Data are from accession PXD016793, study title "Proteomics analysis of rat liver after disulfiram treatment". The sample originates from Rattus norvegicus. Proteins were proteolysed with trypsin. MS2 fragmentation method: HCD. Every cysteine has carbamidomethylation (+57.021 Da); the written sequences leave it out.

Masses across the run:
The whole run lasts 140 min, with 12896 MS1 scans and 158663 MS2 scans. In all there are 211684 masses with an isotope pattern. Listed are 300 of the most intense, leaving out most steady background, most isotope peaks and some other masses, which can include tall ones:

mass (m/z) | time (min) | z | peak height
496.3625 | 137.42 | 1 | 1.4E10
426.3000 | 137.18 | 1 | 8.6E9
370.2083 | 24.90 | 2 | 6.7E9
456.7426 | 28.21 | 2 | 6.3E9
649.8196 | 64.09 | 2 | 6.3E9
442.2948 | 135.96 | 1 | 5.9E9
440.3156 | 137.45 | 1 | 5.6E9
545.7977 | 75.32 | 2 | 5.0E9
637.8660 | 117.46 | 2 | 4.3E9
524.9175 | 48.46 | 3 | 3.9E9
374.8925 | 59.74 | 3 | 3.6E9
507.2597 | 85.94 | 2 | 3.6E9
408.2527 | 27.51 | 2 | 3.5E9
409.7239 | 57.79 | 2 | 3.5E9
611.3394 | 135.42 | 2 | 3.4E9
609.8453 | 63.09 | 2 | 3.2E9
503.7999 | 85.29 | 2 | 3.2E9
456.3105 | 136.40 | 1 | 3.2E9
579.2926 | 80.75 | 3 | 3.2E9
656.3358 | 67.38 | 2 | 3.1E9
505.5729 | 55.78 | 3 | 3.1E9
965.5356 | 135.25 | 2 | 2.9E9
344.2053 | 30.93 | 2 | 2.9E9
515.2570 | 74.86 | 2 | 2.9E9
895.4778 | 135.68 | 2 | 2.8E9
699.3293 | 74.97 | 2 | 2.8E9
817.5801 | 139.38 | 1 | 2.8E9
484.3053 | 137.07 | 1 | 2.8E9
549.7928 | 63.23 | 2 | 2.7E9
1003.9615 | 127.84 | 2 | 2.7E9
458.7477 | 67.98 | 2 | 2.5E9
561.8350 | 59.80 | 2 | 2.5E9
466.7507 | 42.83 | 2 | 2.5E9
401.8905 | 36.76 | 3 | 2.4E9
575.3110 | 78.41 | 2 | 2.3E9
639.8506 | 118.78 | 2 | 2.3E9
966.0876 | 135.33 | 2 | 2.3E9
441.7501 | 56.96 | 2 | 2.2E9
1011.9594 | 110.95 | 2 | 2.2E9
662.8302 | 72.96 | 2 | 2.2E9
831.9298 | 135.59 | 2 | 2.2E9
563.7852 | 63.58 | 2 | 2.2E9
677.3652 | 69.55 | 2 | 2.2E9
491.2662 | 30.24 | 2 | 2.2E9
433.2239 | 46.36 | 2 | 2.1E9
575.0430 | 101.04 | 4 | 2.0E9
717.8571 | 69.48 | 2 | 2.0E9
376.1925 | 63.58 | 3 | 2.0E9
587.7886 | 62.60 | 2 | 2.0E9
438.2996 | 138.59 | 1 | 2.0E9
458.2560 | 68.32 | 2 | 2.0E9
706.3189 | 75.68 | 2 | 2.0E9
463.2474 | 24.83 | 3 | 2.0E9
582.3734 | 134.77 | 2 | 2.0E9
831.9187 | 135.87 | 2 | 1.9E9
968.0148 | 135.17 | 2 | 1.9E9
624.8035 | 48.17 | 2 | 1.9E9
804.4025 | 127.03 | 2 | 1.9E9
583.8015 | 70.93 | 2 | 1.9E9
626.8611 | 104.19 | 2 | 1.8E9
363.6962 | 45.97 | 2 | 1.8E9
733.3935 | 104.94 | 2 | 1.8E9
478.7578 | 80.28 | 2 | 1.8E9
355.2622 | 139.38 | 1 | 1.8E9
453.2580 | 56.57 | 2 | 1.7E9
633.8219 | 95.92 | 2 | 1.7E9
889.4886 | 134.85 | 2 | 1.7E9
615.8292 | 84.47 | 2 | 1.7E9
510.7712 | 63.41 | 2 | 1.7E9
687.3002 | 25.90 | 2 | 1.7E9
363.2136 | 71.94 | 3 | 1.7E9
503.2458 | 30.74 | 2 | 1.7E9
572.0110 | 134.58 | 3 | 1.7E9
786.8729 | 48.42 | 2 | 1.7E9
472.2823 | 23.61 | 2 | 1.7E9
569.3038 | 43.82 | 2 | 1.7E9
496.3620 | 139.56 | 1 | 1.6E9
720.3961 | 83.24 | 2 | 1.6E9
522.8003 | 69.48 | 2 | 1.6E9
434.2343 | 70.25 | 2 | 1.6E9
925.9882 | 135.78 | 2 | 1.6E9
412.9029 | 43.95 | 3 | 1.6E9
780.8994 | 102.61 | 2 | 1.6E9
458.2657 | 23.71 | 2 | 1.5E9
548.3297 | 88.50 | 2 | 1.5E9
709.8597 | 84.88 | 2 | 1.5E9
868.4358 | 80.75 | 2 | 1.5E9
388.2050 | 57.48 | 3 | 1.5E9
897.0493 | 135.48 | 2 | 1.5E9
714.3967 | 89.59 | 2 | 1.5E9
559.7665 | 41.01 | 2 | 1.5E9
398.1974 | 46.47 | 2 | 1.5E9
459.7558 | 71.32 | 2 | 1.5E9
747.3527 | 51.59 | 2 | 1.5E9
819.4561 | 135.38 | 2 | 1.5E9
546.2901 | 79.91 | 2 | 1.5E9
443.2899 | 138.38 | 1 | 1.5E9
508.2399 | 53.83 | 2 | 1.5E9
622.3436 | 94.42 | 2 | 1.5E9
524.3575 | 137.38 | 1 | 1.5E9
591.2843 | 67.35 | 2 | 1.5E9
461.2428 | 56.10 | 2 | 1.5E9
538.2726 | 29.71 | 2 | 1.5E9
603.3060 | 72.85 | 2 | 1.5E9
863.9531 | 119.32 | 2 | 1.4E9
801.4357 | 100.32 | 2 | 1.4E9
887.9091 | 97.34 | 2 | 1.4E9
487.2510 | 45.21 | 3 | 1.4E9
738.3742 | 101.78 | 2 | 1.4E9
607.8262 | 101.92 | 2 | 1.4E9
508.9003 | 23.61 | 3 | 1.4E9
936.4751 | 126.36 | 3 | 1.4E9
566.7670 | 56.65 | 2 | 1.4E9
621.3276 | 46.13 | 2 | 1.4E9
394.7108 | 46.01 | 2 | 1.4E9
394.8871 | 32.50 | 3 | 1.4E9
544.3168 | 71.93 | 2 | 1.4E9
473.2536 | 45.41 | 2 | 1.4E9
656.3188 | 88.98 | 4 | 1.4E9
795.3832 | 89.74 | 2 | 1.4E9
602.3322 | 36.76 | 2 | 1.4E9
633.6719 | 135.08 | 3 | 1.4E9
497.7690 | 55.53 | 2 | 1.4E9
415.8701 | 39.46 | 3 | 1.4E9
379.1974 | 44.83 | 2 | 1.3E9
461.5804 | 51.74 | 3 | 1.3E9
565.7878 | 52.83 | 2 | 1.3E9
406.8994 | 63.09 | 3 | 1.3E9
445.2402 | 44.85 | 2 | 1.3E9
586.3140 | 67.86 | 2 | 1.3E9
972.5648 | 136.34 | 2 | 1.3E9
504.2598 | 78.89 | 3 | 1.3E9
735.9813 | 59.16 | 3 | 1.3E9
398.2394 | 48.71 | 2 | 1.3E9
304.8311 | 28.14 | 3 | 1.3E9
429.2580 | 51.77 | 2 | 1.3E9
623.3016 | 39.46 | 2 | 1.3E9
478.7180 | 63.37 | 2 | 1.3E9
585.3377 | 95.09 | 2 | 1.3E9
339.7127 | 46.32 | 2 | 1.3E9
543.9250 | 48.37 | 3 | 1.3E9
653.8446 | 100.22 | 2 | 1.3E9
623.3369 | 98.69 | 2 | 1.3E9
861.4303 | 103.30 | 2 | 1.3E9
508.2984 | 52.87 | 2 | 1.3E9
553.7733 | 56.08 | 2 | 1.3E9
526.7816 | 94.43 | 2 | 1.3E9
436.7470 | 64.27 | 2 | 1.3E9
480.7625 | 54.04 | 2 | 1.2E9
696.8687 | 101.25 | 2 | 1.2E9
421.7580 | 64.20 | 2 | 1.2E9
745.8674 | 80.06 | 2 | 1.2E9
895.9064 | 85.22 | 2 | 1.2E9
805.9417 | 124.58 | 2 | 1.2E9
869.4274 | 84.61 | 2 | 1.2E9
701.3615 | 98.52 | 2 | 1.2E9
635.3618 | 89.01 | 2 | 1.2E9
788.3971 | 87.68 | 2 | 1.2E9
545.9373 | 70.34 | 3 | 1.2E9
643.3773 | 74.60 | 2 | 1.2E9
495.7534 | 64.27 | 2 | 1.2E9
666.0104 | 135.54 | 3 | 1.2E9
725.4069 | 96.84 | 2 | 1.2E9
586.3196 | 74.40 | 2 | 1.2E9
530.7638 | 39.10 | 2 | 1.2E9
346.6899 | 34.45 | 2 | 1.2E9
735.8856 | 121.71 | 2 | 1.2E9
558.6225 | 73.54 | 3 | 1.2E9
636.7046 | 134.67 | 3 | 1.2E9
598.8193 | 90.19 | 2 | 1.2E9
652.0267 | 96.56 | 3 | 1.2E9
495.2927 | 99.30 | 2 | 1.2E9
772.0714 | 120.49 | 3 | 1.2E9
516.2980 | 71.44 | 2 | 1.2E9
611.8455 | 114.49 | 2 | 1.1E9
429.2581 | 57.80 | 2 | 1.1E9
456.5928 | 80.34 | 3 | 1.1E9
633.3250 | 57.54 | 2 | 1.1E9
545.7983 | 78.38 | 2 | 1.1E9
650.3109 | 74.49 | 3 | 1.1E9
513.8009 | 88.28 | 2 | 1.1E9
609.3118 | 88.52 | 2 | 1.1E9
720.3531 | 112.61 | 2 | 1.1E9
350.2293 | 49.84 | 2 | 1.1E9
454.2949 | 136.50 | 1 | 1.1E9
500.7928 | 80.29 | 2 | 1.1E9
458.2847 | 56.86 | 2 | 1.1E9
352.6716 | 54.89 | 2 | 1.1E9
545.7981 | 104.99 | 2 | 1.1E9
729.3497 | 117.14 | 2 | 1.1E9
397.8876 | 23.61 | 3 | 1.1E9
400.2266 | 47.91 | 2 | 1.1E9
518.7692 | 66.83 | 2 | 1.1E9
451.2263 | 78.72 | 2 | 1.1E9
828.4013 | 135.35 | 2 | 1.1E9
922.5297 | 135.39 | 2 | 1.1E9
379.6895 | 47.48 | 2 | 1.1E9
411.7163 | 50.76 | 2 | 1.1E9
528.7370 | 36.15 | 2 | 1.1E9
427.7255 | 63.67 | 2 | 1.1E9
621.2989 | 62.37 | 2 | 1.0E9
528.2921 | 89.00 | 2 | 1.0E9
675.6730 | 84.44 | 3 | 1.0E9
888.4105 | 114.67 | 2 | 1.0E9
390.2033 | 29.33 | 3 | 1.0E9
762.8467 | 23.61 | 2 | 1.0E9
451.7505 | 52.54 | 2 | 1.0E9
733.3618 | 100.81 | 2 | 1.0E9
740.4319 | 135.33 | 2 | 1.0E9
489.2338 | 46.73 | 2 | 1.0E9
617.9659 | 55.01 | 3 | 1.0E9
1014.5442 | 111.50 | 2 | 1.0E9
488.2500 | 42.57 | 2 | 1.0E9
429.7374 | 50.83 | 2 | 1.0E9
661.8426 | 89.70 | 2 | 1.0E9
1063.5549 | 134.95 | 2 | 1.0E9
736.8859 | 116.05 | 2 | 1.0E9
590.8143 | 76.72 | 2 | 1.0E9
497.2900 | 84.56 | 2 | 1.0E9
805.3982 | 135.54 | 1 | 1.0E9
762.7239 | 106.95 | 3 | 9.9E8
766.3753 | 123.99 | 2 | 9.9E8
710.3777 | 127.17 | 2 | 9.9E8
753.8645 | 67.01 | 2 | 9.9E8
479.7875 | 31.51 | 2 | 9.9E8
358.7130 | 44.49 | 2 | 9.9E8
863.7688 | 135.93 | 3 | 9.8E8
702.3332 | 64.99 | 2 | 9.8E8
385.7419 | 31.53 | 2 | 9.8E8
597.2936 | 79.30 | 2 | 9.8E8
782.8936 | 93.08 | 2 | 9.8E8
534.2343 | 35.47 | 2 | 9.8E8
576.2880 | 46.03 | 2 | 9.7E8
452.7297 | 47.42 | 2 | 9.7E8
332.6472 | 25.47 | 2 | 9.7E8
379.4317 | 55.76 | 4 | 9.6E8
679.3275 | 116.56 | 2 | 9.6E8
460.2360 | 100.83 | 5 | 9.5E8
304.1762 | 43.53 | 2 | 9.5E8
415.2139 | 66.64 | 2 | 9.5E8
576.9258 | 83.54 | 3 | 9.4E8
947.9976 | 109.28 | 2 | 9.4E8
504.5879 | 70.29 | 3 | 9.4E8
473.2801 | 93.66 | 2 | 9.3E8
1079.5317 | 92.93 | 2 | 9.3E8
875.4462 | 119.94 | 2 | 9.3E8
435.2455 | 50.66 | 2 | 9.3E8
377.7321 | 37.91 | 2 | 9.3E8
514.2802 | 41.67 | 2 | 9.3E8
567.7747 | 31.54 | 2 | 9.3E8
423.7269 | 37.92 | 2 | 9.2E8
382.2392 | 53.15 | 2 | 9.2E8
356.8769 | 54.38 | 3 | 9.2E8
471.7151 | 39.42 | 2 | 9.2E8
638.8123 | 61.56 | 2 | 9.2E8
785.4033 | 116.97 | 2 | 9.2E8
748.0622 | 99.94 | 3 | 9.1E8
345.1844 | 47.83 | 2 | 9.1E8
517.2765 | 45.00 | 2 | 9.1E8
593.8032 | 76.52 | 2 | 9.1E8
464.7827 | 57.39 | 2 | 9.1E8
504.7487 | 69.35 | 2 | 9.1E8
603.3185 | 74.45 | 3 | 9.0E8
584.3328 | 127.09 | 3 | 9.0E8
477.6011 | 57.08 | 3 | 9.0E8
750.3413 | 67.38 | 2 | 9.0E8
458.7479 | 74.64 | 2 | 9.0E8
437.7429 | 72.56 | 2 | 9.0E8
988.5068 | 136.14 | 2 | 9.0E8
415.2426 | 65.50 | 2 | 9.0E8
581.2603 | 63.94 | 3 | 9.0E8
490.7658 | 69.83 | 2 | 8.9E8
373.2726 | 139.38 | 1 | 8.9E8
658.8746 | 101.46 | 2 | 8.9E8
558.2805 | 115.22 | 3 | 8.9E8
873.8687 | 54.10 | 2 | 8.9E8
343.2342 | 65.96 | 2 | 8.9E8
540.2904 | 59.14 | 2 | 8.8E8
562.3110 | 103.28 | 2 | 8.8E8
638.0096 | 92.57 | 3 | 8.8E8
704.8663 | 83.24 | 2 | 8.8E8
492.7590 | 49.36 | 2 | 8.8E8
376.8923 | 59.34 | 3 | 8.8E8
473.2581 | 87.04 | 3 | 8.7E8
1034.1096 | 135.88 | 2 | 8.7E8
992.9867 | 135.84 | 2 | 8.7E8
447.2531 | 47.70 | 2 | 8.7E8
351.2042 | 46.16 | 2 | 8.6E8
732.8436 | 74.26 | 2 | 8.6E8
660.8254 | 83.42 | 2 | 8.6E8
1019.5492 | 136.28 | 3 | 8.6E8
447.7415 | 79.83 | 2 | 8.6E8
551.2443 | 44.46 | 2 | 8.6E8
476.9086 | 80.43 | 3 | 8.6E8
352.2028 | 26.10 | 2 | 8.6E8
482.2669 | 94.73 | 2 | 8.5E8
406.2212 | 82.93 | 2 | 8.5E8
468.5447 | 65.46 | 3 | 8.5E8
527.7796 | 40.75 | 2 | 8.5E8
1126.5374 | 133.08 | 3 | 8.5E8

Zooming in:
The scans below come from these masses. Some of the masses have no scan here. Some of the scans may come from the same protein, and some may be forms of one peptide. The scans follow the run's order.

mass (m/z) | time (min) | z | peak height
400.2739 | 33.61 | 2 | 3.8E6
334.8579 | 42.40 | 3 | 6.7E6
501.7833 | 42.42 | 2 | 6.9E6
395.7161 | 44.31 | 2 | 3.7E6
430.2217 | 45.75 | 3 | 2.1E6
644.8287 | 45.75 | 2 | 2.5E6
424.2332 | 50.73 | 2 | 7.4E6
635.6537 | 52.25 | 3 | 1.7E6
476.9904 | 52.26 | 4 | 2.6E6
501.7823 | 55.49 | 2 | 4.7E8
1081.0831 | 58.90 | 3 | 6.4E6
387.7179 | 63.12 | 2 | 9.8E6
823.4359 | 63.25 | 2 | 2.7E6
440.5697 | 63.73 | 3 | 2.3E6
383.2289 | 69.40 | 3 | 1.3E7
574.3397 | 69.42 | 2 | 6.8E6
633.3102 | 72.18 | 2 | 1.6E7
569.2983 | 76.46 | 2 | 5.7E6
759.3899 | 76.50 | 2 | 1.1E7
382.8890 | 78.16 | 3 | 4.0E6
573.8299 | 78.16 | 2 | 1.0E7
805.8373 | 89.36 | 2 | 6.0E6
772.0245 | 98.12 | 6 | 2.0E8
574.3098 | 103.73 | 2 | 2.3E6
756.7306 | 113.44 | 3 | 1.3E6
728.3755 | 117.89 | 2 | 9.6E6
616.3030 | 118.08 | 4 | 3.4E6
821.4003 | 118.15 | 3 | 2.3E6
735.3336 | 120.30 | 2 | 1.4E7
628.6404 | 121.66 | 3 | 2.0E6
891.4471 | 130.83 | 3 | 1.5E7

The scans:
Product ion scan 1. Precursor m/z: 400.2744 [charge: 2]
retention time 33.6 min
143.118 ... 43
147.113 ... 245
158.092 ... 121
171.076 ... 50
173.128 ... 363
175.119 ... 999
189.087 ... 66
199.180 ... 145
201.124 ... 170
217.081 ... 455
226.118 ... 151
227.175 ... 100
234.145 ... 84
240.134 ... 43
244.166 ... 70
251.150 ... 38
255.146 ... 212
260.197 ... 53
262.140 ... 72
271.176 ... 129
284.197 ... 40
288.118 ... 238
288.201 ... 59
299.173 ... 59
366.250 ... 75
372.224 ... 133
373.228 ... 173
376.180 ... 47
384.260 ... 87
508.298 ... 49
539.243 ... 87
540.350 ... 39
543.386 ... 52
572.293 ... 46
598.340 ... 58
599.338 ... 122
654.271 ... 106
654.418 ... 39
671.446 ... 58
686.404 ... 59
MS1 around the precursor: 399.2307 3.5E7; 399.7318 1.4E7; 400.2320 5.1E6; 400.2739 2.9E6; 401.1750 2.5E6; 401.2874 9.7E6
Matched peaks: 147.113 y1 +K, 260.197 y2 +L, 543.386 y5 +AVL, 671.446 y6 +Q, 540.350 b5, 654.418 y6-17, 240.134 b2-17
Hits:
1. KQAVLLK 0.90
From: Complement component C9 (C9, Q62930)

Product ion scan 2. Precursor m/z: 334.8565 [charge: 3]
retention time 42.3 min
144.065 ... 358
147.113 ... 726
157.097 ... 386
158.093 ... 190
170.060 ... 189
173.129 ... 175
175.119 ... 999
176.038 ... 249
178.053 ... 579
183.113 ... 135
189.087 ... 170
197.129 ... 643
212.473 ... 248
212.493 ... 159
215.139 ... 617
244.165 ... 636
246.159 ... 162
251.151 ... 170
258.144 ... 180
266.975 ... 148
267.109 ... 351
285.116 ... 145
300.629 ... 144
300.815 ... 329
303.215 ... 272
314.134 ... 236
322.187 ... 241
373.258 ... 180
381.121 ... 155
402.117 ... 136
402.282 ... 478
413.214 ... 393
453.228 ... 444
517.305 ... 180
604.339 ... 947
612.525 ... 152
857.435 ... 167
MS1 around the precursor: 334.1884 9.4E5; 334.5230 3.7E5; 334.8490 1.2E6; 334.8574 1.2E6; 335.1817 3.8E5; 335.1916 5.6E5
Matched peaks: 175.119 y1 +R, 303.215 y2 +K, 402.282 y3 +V, 517.305 y4 +D, 604.339 y5 +S, 157.097 b2 +GV, 158.093 y1-17, 258.144 a3
Hits:
1. GVELSDVKR 0.99
From: Complement component C9 (C9, Q62930)

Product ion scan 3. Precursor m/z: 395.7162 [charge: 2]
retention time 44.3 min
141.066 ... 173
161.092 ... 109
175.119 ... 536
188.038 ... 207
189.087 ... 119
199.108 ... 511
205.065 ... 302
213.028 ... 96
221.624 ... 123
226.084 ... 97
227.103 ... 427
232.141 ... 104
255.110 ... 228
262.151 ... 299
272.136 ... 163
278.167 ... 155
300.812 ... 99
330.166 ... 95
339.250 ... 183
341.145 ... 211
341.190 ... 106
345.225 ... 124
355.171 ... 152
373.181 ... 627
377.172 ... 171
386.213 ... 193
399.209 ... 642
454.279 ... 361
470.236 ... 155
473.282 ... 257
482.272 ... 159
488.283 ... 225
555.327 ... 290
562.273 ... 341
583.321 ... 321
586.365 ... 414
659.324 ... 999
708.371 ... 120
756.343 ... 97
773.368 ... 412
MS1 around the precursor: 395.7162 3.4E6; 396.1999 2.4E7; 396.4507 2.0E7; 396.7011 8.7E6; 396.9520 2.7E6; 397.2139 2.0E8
Matched peaks: 175.119 y1 +R, 232.141 y2 +G, 345.225 y3 +L, 473.282 y4 +Q, 586.365 y5 +I, 205.065 b2 +GM(+15.99), 141.066 b2-64
Hits:
1. GM(+15.99)IQLGR 0.99
From: Complement component C9 (C9, Q62930)

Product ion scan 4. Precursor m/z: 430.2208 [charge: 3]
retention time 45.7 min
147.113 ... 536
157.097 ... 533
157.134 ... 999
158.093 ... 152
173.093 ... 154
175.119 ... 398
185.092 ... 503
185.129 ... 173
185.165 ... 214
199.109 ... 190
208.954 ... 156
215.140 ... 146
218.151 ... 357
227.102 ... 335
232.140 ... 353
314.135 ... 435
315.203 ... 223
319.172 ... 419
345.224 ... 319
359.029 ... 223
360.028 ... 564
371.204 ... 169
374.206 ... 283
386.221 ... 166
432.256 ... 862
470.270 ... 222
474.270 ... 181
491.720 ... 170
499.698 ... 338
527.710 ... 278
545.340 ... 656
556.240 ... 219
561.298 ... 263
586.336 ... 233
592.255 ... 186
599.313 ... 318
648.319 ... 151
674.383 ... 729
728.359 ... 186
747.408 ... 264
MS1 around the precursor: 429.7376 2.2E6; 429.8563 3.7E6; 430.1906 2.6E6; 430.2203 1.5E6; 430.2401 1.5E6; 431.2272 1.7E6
Matched peaks: 175.119 y1 +R, 232.140 y2 +G, 345.224 y3 +L, 474.270 y4 +E, 561.298 y5 +S, 371.204 b3 +DRV, 470.270 b4 +V, 599.313 b5 +E, 728.359 b6 +E, 158.093 y1-17
Hits:
1. DRVVEESELGR 0.99
From: Complement component C9 (C9, Q62930)

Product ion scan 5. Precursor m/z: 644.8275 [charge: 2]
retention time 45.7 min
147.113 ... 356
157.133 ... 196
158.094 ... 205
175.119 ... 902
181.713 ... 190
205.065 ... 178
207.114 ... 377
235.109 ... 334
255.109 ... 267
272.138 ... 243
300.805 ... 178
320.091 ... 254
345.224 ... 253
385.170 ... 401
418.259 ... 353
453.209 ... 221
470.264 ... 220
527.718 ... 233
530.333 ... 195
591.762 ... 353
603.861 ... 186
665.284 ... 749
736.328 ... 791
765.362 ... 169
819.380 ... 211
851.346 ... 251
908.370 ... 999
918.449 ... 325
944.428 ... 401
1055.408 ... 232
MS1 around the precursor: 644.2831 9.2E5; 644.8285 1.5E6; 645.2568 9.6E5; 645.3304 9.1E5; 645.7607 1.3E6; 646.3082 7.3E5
Same neutral mass as scan 4, in a different charge state and at about the same time. The peaks in common include that scan's b4, y1 and y3.
Matched peaks: 175.119 y1 +R, 345.224 y3 +LG, 819.380 y7, 918.449 y8 +V, 272.138 b2 +DR, 470.264 b4 +VV, 944.428 b8, 158.094 y1-17, 255.109 b2-17
Hits:
1. DRVVEESELGR 0.99
From: Complement component C9 (C9, Q62930)

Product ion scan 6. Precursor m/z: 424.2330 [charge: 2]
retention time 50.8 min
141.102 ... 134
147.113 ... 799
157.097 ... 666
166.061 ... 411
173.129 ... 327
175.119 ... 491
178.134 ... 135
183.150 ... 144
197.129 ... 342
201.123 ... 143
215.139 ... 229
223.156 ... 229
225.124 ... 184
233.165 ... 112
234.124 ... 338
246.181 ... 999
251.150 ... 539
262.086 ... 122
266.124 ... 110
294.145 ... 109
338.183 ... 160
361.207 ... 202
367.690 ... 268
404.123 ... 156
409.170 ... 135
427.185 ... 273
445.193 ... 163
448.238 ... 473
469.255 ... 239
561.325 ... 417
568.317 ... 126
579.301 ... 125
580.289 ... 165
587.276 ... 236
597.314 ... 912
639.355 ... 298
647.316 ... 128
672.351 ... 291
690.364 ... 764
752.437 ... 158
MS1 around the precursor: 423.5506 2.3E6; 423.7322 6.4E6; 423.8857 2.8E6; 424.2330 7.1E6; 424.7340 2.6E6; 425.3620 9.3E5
Matched peaks: 147.113 y1 +K, 246.181 y2 +V, 361.207 y3 +D, 448.238 y4 +S, 561.325 y5 +L, 690.364 y6 +E, 157.097 b2 +GV, 672.351 y6-18, 445.193 ELSD internal
Hits:
1. GVELSDVK via the M+1 peak 0.99
From: Complement component C9 (C9, Q62930)

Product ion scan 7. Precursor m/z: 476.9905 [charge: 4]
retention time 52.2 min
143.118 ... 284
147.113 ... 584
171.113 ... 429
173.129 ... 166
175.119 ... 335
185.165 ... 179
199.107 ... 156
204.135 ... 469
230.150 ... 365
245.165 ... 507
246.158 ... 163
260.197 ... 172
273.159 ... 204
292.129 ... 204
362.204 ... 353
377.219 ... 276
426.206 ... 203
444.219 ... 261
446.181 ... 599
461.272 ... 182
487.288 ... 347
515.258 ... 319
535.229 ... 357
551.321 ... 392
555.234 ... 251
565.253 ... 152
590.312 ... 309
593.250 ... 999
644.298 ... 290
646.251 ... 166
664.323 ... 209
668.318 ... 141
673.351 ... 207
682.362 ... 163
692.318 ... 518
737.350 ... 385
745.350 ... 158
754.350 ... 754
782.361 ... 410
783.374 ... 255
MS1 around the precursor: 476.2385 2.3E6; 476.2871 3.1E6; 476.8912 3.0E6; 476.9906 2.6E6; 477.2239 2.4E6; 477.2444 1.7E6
Matched peaks: 175.119 y1 +R, 246.158 y2 +A, 535.229 y4 +CE, 737.350 b7, 646.251 y5-17
Hits:
1. NKEPNPGHLAIAQCEAR 0.90
From: NAD-dependent protein deacylase sirtuin-5, mitochondrial (Sirt5, Q68FX9)
Likely co-fragmented peptide: SRAEAETMYQIK [z=3] - 147.113 y1, 260.197 y2, 444.219 b4, 515.258 b5, 551.321 y4, 644.298 b6, 682.362 y5, 745.350 b7

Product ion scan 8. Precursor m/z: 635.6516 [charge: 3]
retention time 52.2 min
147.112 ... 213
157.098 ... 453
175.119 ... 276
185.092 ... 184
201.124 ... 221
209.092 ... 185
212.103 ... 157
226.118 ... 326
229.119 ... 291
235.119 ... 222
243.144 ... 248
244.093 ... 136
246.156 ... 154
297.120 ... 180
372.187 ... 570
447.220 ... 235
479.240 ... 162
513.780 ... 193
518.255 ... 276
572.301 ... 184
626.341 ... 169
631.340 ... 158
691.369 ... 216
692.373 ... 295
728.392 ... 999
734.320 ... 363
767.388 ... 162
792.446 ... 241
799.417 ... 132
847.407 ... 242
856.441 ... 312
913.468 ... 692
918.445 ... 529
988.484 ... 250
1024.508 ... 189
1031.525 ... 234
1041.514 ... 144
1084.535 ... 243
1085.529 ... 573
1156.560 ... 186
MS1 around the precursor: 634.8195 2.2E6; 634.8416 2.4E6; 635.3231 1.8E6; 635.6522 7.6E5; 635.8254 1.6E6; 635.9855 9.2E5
Matched peaks: 175.119 y1 +R, 246.156 y2 +A, 734.320 y6, 847.407 y7 +I, 918.445 y8 +A, 1031.525 y9 +L, 767.388 y14^2, 243.144 b2 +NK, 372.187 b3 +E, 226.118 b2-17, 1041.514 b10-17
Hits:
1. NKEPNPGHLAIAQCEAR 0.99
From: NAD-dependent protein deacylase sirtuin-5, mitochondrial (Sirt5, Q68FX9)

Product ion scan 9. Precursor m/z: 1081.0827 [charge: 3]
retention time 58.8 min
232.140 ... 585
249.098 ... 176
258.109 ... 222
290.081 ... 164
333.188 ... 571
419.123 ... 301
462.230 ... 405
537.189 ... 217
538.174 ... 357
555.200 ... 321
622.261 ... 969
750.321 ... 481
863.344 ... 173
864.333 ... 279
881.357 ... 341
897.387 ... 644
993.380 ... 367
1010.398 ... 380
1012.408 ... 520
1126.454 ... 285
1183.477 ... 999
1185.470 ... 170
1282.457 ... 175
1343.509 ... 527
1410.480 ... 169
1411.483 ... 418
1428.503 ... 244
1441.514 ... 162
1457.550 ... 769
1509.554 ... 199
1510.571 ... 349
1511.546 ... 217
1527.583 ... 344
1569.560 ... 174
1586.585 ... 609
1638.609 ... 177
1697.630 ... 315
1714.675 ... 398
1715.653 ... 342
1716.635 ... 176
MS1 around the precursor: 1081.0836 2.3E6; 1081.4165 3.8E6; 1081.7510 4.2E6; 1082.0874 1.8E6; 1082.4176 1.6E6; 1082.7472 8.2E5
Matched peaks: 232.140 y2 +GR, 333.188 y3 +T, 462.230 y4 +E, 622.261 y5 +C, 750.321 y6 +Q, 897.387 y7 +F, 1012.408 y8 +D, 1126.454 y9 +N, 1183.477 y10 +G, 1343.509 y11 +C, 1457.550 y12 +N, 1586.585 y13 +E, 555.200 b4, 881.357 b7 +PTQ, 1010.398 b8 +E, 1428.503 b11 +CEE, 1527.583 b12 +V, 1569.560 y13-17, 1697.630 y14-17, 249.098 b2-17, 537.189 b4-18, 538.174 b4-17, 863.344 b7-18, 864.333 b7-17, 993.380 b8-17, 1282.457 b10-17, 1411.483 b11-17, 1638.609 b13-17, 258.109 QE internal, 290.081 CE internal, 419.123 ECE internal
Hits:
1. QHCEPTQECEEVQENCGNDFQCETGR 0.99
From: Complement component C9 (C9, Q62930)

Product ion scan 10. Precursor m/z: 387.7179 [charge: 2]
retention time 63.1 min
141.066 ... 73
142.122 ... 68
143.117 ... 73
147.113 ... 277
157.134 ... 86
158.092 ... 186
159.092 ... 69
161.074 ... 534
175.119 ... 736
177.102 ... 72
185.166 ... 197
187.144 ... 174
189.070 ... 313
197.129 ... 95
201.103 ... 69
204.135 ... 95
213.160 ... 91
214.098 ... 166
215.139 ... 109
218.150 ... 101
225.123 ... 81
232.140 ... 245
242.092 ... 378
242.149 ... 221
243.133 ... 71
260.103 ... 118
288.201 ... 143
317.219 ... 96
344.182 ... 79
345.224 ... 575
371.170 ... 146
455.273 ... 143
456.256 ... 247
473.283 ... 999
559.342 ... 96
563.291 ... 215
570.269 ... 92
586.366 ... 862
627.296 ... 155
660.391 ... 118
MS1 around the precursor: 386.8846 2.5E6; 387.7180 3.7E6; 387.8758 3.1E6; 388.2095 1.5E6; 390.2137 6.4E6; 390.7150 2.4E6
Against scan 3, this peptide measures about 16.00 Da lighter. Shared peaks include that scan's y1, y2, y3, y4 and y5. Moved by the same mass: that scan's b2 to 189.070.
Matched peaks: 175.119 y1 +R, 232.140 y2 +G, 345.224 y3 +L, 473.283 y4 +Q, 586.366 y5 +I, 189.070 b2 +GM, 158.092 y1-17, 455.273 y4-18, 456.256 y4-17, 161.074 a2, 242.149 IQ internal
Hits:
1. GMIQLGR 0.98
From: Complement component C9 (C9, Q62930)

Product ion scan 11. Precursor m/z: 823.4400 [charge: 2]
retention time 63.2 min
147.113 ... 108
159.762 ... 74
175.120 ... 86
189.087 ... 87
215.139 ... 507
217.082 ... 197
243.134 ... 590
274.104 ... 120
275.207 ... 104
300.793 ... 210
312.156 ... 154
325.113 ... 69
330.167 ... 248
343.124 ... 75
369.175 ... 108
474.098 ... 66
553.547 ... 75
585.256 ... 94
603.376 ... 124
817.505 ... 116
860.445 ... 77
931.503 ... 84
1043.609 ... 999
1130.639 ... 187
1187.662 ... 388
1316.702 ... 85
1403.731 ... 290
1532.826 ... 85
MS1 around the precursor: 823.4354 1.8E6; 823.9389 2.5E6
Matched peaks: 147.113 y1 +K, 275.207 y2 +K, 603.376 y5 +TNL, 817.505 y7 +TL, 1043.609 y9 +PE, 1130.639 y10 +S, 1187.662 y11 +G, 1316.702 y12 +E, 1403.731 y13 +S, 243.134 b2 +LE, 330.167 b3 +S, 312.156 b3-18, 585.256 b6-18, 215.139 a2, 189.087 ES-28 internal, 217.082 ES internal, 274.104 SEG internal
Hits:
1. LESEGSPETLTNLKK 0.99
From: Very-long-chain (3R)-3-hydroxyacyl-CoA dehydratase (Hacd3, A6J5D7)

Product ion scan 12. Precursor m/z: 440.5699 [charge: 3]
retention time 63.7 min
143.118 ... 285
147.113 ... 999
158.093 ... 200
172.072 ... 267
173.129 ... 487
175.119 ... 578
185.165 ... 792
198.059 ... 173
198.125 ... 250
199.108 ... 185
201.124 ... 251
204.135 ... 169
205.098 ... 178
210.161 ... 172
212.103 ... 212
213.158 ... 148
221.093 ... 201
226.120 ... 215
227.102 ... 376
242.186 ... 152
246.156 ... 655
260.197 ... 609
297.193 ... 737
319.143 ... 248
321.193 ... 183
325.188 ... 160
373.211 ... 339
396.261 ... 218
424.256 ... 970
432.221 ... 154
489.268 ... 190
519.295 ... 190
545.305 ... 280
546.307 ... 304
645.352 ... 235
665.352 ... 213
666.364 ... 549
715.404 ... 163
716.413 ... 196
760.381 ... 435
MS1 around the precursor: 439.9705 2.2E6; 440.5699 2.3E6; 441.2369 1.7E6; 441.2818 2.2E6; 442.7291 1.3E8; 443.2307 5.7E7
Matched peaks: 147.113 y1 +K, 260.197 y2 +I, 489.268 y4 +ND, 645.352 y6 +GV, 760.381 y7 +D, 205.098 b2 +FG, 319.143 b3 +N, 432.221 b4 +L, 242.186 y2-18
Hits:
1. FGNLKDGVNDIK 0.99
From: a variant or close relative of cAMP-dependent protein kinase catalytic subunit beta (Prkacb, P68182)

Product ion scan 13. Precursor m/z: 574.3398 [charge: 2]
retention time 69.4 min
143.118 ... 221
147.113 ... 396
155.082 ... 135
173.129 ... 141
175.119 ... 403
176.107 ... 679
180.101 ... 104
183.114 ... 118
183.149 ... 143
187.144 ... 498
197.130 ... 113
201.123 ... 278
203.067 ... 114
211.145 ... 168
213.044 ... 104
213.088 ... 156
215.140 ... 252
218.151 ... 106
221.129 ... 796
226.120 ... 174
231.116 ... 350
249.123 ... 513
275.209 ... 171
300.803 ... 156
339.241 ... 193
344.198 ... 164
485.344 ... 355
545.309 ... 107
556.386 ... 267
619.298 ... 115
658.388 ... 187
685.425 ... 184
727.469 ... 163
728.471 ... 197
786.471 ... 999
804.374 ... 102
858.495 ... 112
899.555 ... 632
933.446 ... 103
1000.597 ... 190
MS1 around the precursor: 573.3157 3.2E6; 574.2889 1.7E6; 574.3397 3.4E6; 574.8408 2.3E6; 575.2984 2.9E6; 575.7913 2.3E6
Matched peaks: 147.113 y1 +K, 275.209 y2 +K, 485.344 y4 +PI, 556.386 y5 +A, 685.425 y6 +E, 786.471 y7 +T, 899.555 y8 +I, 1000.597 y9 +T, 249.123 b2 +FT, 231.116 b2-18, 344.198 b3-18, 221.129 a2, 183.149 PI-28 internal, 187.144 TI-28 internal, 197.130 TI-18 internal, 211.145 PI internal, 215.140 TI internal, 339.241 PIK internal
Hits:
1. FTITEAPIKK 0.99
From: Complement component C9 (C9, Q62930)

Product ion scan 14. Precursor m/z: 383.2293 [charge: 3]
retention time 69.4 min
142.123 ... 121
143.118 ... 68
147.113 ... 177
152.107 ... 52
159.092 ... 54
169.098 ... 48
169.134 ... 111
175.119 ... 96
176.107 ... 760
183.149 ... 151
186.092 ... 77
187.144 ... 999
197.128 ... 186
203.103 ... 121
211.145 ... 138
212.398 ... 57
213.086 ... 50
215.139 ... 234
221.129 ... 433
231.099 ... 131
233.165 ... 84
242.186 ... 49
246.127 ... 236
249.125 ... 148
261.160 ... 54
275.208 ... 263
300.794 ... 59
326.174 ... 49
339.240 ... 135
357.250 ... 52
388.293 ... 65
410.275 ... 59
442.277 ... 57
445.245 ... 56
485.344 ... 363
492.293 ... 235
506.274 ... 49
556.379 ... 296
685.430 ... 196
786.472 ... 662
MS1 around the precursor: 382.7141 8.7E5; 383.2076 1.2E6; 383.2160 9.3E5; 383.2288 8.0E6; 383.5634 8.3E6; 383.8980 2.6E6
The same neutral mass as scan 13, in a different charge state and at about the same time. Recurring here: scan 13's b2, y1, y2, y4, y5, y6 and y7.
Matched peaks: 147.113 y1 +K, 275.208 y2 +K, 388.293 y3 +I, 485.344 y4 +P, 556.379 y5 +A, 685.430 y6 +E, 786.472 y7 +T, 249.125 b2 +FT, 492.293 y9-17^2, 445.245 b4-18, 221.129 a2, 169.098 AP internal, 183.149 PI-28 internal, 187.144 TI-28 internal, 197.128 TI-18 internal, 203.103 TE-28 internal, 211.145 PI internal, 213.086 TE-18 internal, 215.139 TI internal, 231.099 TE internal, 242.186 IK internal, 339.240 PIK internal, 410.275 APIK internal
Hits:
1. FTITEAPIKK 0.99
From: Complement component C9 (C9, Q62930)

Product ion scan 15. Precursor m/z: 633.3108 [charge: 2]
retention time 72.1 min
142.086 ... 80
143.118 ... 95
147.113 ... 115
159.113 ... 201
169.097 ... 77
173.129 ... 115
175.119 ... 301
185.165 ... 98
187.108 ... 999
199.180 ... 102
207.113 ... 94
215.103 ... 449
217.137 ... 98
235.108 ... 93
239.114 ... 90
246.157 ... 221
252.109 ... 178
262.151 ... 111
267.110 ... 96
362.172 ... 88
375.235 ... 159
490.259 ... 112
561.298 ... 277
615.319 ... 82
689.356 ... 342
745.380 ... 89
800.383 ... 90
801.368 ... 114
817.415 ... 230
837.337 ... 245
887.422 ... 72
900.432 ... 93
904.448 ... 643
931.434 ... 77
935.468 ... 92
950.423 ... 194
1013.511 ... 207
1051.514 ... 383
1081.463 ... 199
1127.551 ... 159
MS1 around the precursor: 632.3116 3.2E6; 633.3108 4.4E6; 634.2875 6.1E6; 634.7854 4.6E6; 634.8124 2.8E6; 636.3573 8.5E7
Matched peaks: 175.119 y1 +R, 262.151 y2 +S, 375.235 y3 +L, 490.259 y4 +D, 561.298 y5 +A, 689.356 y6 +Q, 817.415 y7 +Q, 904.448 y8 +S, 1051.514 y9 +F, 215.103 b2 +DV, 362.172 b3 +F, 800.383 y7-17, 887.422 y8-17, 187.108 a2, 207.113 FS-28 internal, 235.108 FS internal
Hits:
1. DVFSQQADLSR 0.99
From: Serine protease inhibitor A3M (Serpina3m, Q63556)

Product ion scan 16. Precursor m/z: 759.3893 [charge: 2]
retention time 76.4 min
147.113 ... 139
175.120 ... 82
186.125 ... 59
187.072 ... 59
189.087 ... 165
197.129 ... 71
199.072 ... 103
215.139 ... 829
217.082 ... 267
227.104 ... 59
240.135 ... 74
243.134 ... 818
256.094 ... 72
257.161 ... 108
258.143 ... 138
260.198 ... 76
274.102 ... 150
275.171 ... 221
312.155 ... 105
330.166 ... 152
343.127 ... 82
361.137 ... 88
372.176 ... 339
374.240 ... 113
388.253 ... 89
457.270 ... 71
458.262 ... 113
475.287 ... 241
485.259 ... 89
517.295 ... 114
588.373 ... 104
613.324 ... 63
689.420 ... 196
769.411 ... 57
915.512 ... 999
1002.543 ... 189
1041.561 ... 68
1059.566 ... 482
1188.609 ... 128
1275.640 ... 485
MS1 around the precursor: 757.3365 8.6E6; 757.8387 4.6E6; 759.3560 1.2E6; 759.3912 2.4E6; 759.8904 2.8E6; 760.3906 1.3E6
Relative to scan 11, this peptide measures about 128.10 Da lighter. Recurring here: scan 11's b2, b3 and y1. Moved by the same mass: scan 11's y5 to 475.287 (y4 here), y7 to 689.420 (y6 here), y9 to 915.512 (y8 here), y10 to 1002.543 (y9 here), y11 to 1059.566 (y10 here).
Matched peaks: 147.113 y1 +K, 260.198 y2 +L, 374.240 y3 +N, 475.287 y4 +T, 588.373 y5 +L, 689.420 y6 +T, 915.512 y8 +PE, 458.262 y8^2, 1002.543 y9 +S, 1059.566 y10 +G, 1188.609 y11 +E, 1275.640 y12 +S, 243.134 b2 +LE, 330.166 b3 +S, 1041.561 y10-18, 312.155 b3-18, 215.139 a2, 187.072 EG internal, 189.087 ES-28 internal, 199.072 ES-18 internal, 217.082 ES internal, 227.104 PE internal, 256.094 SEG-18 internal, 274.102 SEG internal, 361.137 SEGS internal
Hits:
1. LESEGSPETLTNLK 0.99
From: Very-long-chain (3R)-3-hydroxyacyl-CoA dehydratase (Hacd3, A6J5D7)

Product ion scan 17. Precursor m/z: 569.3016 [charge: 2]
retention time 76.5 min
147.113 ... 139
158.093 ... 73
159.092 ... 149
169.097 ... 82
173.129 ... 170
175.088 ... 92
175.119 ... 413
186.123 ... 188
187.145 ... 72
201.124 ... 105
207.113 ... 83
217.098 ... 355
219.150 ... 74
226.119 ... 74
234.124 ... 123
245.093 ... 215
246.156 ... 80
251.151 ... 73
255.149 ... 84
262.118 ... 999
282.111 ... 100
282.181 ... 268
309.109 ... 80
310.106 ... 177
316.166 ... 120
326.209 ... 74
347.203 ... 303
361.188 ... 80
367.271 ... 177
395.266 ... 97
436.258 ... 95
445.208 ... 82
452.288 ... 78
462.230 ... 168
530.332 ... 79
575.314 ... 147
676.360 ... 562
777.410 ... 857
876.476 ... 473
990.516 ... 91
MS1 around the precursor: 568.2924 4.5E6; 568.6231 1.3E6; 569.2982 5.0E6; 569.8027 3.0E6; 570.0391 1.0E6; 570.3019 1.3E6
Matched peaks: 175.119 y1 +R, 246.156 y2 +A, 347.203 y3 +T, 575.314 y5 +ID, 777.410 y7 +TT, 876.476 y8 +V, 990.516 y9 +N, 262.118 b2 +FN, 361.188 b3 +V, 462.230 b4 +T, 676.360 b6 +TI, 158.093 y1-17, 245.093 b2-17, 445.208 b4-17, 234.124 a2, 173.129 VT-28 internal, 201.124 VT internal
Hits:
1. FNVTTIDTAR 0.99
From: Chloride intracellular channel protein 2 (Clic2, Q5M883)

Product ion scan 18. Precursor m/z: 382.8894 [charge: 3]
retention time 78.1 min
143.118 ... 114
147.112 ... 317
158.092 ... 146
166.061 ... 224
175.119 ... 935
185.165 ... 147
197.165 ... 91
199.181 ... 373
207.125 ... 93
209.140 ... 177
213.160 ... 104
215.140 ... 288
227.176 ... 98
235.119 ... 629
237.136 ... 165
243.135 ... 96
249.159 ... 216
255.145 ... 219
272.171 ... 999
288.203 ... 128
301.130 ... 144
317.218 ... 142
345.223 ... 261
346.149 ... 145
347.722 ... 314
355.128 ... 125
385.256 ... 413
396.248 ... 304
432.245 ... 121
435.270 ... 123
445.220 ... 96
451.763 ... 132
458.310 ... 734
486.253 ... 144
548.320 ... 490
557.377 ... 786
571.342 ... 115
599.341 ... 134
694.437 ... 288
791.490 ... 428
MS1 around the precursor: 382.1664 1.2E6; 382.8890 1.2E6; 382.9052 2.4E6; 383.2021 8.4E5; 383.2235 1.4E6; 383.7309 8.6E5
Matched peaks: 175.119 y1 +R, 272.171 y2 +P, 385.256 y3 +L, 548.320 y4 +Y, 486.253 b4, 599.341 b5 +L, 158.092 y1-17, 255.145 y2-17, 235.119 b4-17^2, 571.342 a5
Hits:
1. KIDELYLPR 0.99
From: Serine protease inhibitor A3M (Serpina3m, Q63556)
Likely co-fragmented peptide: ILEPHVIAVR [z=3] - 227.176 b2, 345.223 y3, 458.310 y4, 557.377 y5, 694.437 y6, 791.490 y7

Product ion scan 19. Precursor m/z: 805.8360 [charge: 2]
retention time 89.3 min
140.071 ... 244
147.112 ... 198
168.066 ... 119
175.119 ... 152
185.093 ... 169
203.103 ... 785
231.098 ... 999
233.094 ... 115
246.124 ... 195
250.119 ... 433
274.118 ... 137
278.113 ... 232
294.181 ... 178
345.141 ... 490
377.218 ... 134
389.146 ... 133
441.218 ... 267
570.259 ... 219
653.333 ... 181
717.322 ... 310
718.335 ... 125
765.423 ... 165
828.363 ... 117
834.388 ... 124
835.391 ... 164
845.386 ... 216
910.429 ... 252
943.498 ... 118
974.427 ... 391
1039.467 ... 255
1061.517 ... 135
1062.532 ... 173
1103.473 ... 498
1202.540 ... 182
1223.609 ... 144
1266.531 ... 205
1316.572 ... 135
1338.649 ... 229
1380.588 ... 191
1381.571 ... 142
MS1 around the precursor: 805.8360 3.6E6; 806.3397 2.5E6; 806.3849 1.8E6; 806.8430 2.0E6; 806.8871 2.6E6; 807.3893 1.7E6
Matched peaks: 147.112 y1 +K, 294.181 y2 +F, 441.218 y3 +M(+15.99), 570.259 y4 +E, 717.322 y5 +F, 845.386 y6 +Q, 974.427 y7 +E, 1103.473 y8 +E, 1266.531 y9 +Y, 1380.588 y10 +N, 231.098 b2 +TE, 345.141 b3 +N, 377.218 y3-64, 653.333 y5-64, 828.363 y6-17, 910.429 y7-64, 1039.467 y8-64, 1202.540 y9-64, 1316.572 y10-64, 203.103 a2, 250.119 NY-28 internal, 278.113 NY internal
Hits:
1. TENYEEQFEM(+15.99)FK 0.99
From: Complement component C9 (C9, Q62930)

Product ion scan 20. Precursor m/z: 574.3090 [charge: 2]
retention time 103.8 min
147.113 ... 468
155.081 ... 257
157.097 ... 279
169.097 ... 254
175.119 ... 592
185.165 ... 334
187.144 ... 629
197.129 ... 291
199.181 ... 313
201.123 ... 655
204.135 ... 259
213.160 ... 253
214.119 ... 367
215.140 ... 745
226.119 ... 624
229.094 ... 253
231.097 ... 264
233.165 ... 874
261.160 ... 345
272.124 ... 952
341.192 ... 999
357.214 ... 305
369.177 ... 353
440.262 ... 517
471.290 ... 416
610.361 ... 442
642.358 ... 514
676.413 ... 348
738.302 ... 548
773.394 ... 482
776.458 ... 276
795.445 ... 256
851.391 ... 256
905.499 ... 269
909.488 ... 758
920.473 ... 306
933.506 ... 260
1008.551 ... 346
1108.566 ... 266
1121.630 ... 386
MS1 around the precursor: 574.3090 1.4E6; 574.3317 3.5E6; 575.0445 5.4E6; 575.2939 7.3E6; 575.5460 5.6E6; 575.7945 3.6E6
Matched peaks: 175.119 y1 +R, 776.458 y6, 905.499 y7 +E
Hits:
1. NQEDILLFR 0.90
From: UPF3B, regulator of nonsense mediated mRNA decay (Upf3b, A0A0U1RRP3)

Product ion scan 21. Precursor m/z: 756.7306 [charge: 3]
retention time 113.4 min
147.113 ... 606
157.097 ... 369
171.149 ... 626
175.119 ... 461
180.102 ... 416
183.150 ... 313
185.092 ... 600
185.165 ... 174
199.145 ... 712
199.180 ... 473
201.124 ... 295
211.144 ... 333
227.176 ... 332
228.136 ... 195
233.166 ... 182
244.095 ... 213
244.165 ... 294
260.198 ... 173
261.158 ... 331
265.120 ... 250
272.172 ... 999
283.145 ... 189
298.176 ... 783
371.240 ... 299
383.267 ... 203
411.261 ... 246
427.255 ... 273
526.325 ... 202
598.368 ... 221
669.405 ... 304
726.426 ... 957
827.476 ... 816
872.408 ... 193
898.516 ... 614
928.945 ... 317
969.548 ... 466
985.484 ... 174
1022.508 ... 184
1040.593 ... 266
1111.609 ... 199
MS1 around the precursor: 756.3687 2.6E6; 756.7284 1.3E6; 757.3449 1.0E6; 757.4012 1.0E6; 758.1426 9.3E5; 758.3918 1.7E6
Matched peaks: 175.119 y1 +R, 272.172 y2 +P, 371.240 y3 +V, 598.368 y5 +NL, 669.405 y6 +A, 726.426 y7 +G, 827.476 y8 +T, 898.516 y9 +A, 969.548 y10 +A, 1040.593 y11 +A, 199.145 b2 +VV, 427.255 b4 +LD, 526.325 b5 +V, 171.149 a2, 228.136 NL internal, 244.095 NE internal
Hits:
1. VVLDVNETGTEAAAATGANLVPR 0.99
From: Serine protease inhibitor A3M (Serpina3m, Q63556)

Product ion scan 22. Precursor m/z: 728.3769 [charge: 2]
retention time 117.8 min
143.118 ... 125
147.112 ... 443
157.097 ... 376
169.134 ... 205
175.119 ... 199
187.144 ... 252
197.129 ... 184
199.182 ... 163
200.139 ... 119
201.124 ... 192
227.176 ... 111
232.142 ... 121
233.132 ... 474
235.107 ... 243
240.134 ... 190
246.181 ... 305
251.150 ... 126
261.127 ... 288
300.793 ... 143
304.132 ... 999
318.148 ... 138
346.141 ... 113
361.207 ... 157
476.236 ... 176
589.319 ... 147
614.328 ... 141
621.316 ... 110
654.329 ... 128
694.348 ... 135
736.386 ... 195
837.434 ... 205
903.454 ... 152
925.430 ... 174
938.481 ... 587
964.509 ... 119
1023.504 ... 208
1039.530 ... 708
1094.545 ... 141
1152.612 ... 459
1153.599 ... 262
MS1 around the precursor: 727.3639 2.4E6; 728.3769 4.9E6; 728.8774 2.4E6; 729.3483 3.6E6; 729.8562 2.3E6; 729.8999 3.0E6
Matched peaks: 147.112 y1 +K, 246.181 y2 +V, 361.207 y3 +D, 476.236 y4 +D, 589.319 y5 +L, 736.386 y6 +F, 837.434 y7 +T, 938.481 y8 +T, 1039.530 y9 +T, 1152.612 y10 +L, 157.097 b2 +GV, 304.132 b3 +M(+15.99), 240.134 b3-64, 233.132 M(+15.99)L-28 internal, 261.127 M(+15.99)L internal
Hits:
1. GVM(+15.99)LTTTFLDDVK 0.99
From: Complement component C9 (C9, Q62930)

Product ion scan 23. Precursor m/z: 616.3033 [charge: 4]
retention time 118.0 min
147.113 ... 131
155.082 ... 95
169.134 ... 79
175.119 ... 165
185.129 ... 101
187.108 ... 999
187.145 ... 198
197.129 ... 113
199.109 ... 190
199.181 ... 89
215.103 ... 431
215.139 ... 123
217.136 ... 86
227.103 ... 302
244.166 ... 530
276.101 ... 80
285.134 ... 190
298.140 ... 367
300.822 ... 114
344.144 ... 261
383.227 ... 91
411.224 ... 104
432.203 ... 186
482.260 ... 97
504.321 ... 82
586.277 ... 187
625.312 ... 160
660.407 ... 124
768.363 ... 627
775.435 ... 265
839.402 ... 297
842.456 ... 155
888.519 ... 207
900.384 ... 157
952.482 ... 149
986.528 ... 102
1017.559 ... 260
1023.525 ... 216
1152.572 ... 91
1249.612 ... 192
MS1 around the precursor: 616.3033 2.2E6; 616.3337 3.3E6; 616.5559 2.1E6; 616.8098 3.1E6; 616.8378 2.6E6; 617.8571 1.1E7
Matched peaks: 175.119 y1 +R, 768.363 y6, 839.402 y7 +A, 952.482 y8 +L, 1023.525 y9 +A, 1152.572 y10 +E, 1249.612 y11 +P, 625.312 y11^2, 285.134 b2 +FH, 432.203 b3 +F, 586.277 b5 +PG, 900.384 b8 +PCG, 298.140 PEA internal, 411.224 LPEA internal, 482.260 PEALA internal
Hits:
1. FHFPGPCGVTLPEALAPHETER 0.99
From: NAD-dependent protein deacylase sirtuin-5, mitochondrial (Sirt5, Q68FX9)

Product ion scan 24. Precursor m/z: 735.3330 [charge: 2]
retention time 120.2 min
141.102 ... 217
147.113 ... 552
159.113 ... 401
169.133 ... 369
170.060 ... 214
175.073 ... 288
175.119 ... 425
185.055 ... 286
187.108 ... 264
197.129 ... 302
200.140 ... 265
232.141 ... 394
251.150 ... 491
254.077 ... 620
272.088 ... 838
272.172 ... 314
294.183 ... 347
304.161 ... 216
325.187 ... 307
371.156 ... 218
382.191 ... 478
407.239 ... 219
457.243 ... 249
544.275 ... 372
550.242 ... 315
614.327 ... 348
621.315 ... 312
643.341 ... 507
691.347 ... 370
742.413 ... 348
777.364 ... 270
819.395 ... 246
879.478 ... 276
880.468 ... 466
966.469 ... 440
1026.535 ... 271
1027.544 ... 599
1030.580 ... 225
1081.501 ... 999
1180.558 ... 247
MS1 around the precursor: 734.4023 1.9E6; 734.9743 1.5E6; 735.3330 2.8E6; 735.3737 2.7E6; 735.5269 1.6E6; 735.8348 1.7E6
Matched peaks: 147.113 y1 +K, 294.183 y2 +F, 457.243 y3 +Y, 544.275 y4 +S, 691.347 y5 +F, 819.395 y6 +Q, 966.469 y7 +F, 1081.501 y8 +D, 1180.558 y9 +V, 185.055 b2-18, 272.088 b3-18, 371.156 b4-18, 175.073 a2
Hits:
1. DSSVDFQFSYFK 0.99
From: Complement component C9 (C9, Q62930)

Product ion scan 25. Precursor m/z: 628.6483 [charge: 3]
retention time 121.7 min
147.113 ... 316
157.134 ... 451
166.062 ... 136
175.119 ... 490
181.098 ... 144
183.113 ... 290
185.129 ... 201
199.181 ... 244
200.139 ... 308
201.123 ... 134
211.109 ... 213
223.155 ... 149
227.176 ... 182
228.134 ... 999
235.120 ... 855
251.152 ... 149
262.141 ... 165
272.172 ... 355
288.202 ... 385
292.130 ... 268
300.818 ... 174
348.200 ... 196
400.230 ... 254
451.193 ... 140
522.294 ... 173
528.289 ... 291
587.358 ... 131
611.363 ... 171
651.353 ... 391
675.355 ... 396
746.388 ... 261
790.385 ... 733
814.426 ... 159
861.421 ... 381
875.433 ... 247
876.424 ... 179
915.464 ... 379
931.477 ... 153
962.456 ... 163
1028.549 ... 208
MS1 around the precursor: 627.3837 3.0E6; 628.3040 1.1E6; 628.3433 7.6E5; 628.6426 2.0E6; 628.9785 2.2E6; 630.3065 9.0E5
Matched peaks: 175.119 y1 +R, 272.172 y2 +P, 400.230 y3 +Q, 528.289 y4 +Q, 675.355 y5 +F, 790.385 y6 +D, 861.421 y7 +A, 185.129 b2 +AL, 157.134 a2
Hits:
1. ALYQVEAFTADFQQPR 0.99
From: a variant or close relative of Serine protease inhibitor A3M (Serpina3m, Q63556)

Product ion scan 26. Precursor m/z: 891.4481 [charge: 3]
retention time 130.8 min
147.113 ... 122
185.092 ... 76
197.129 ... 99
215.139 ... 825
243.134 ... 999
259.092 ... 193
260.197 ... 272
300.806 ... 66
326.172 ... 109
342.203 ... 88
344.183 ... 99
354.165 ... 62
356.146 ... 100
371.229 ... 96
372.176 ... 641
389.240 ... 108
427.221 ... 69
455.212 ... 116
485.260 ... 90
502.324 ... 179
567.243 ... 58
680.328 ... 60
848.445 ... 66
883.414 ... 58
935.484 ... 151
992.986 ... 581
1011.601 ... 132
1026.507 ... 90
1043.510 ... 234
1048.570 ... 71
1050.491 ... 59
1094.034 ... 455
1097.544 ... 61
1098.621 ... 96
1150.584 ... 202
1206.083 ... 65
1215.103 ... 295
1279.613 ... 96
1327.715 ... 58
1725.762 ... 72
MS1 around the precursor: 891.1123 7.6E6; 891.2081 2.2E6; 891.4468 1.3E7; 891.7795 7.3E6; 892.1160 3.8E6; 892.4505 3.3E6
Matched peaks: 147.113 y1 +K, 260.197 y2 +L, 389.240 y3 +E, 502.324 y4 +L, 935.484 y8, 1048.570 y9 +L, 992.986 y16^2, 1043.510 y17^2 +T, 1094.034 y18^2 +T, 1150.584 y19^2 +L, 1215.103 y20^2 +E, 1279.613 y21^2 +E, 243.134 b2 +IE, 372.176 b3 +E, 485.260 b4 +L, 371.229 y3-18, 1206.083 y20-18^2, 354.165 b3-18, 215.139 a2, 344.183 a3, 259.092 EE internal, 342.203 VLE internal
Hits:
1. IEELTTPYFRDEELSCSVLELK via the M+1 peak 0.99
From: Serine protease inhibitor A3M (Serpina3m, Q63556)

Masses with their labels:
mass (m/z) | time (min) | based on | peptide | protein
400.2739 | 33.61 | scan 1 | KQAVLLK | C9
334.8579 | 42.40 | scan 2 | GVELSDVKR | C9
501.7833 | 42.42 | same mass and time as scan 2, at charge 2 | GVELSDVKR | C9
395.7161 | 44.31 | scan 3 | GM(+15.99)IQLGR | C9
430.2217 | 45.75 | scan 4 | DRVVEESELGR | C9
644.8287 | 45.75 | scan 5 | DRVVEESELGR | C9
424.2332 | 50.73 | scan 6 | GVELSDVK via the M+1 peak | C9
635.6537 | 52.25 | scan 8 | NKEPNPGHLAIAQCEAR | Sirt5
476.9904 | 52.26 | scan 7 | NKEPNPGHLAIAQCEAR | Sirt5
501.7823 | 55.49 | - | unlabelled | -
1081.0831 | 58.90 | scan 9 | QHCEPTQECEEVQENCGNDFQCETGR | C9
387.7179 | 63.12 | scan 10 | GMIQLGR | C9
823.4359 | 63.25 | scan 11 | LESEGSPETLTNLKK | Hacd3
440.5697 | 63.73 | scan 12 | FGNLKDGVNDIK | a variant or close relative of Prkacb
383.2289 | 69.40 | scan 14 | FTITEAPIKK | C9
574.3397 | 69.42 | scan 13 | FTITEAPIKK | C9
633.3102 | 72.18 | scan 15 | DVFSQQADLSR | Serpina3m
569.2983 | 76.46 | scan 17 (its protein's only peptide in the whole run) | FNVTTIDTAR | Clic2 (rests on one peptide)
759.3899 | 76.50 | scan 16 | LESEGSPETLTNLK | Hacd3
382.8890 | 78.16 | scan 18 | KIDELYLPR | Serpina3m
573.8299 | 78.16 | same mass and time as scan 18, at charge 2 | KIDELYLPR | Serpina3m
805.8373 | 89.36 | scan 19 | TENYEEQFEM(+15.99)FK | C9
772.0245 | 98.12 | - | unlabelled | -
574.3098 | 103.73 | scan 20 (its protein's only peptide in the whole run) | NQEDILLFR | Upf3b (rests on one peptide)
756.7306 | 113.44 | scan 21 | VVLDVNETGTEAAAATGANLVPR | Serpina3m
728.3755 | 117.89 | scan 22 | GVM(+15.99)LTTTFLDDVK | C9
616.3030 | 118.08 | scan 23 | FHFPGPCGVTLPEALAPHETER | Sirt5
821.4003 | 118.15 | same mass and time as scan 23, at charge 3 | FHFPGPCGVTLPEALAPHETER | Sirt5
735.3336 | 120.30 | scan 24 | DSSVDFQFSYFK | C9
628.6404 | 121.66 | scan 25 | ALYQVEAFTADFQQPR | a variant or close relative of Serpina3m
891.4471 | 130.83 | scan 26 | IEELTTPYFRDEELSCSVLELK via the M+1 peak | Serpina3m

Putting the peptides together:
- Scans 1, 2, 3, 4, 5, 6, 9, 10, 13, 14, 19, 22 and 24: 10 peptides of Complement component C9 (C9, Q62930). These scans cover residues 84-109, 142-152, 212-223, 241-250, 267-278, 301-307, 314-326, 373-381 and 443-449 of its 554 residues.
- Scans 7, 8 and 23: 2 peptides of NAD-dependent protein deacylase sirtuin-5, mitochondrial (Sirt5, Q68FX9). These scans cover residues 111-127 and 287-308 of its 310 residues.
- Scans 11 and 16: 2 peptides of Very-long-chain (3R)-3-hydroxyacyl-CoA dehydratase (Hacd3, A6J5D7). These scans cover residues 133-147 of its 362 residues.
- Scans 15, 18, 21, 25 and 26: 5 peptides of Serine protease inhibitor A3M (Serpina3m, Q63556) or of its close relatives.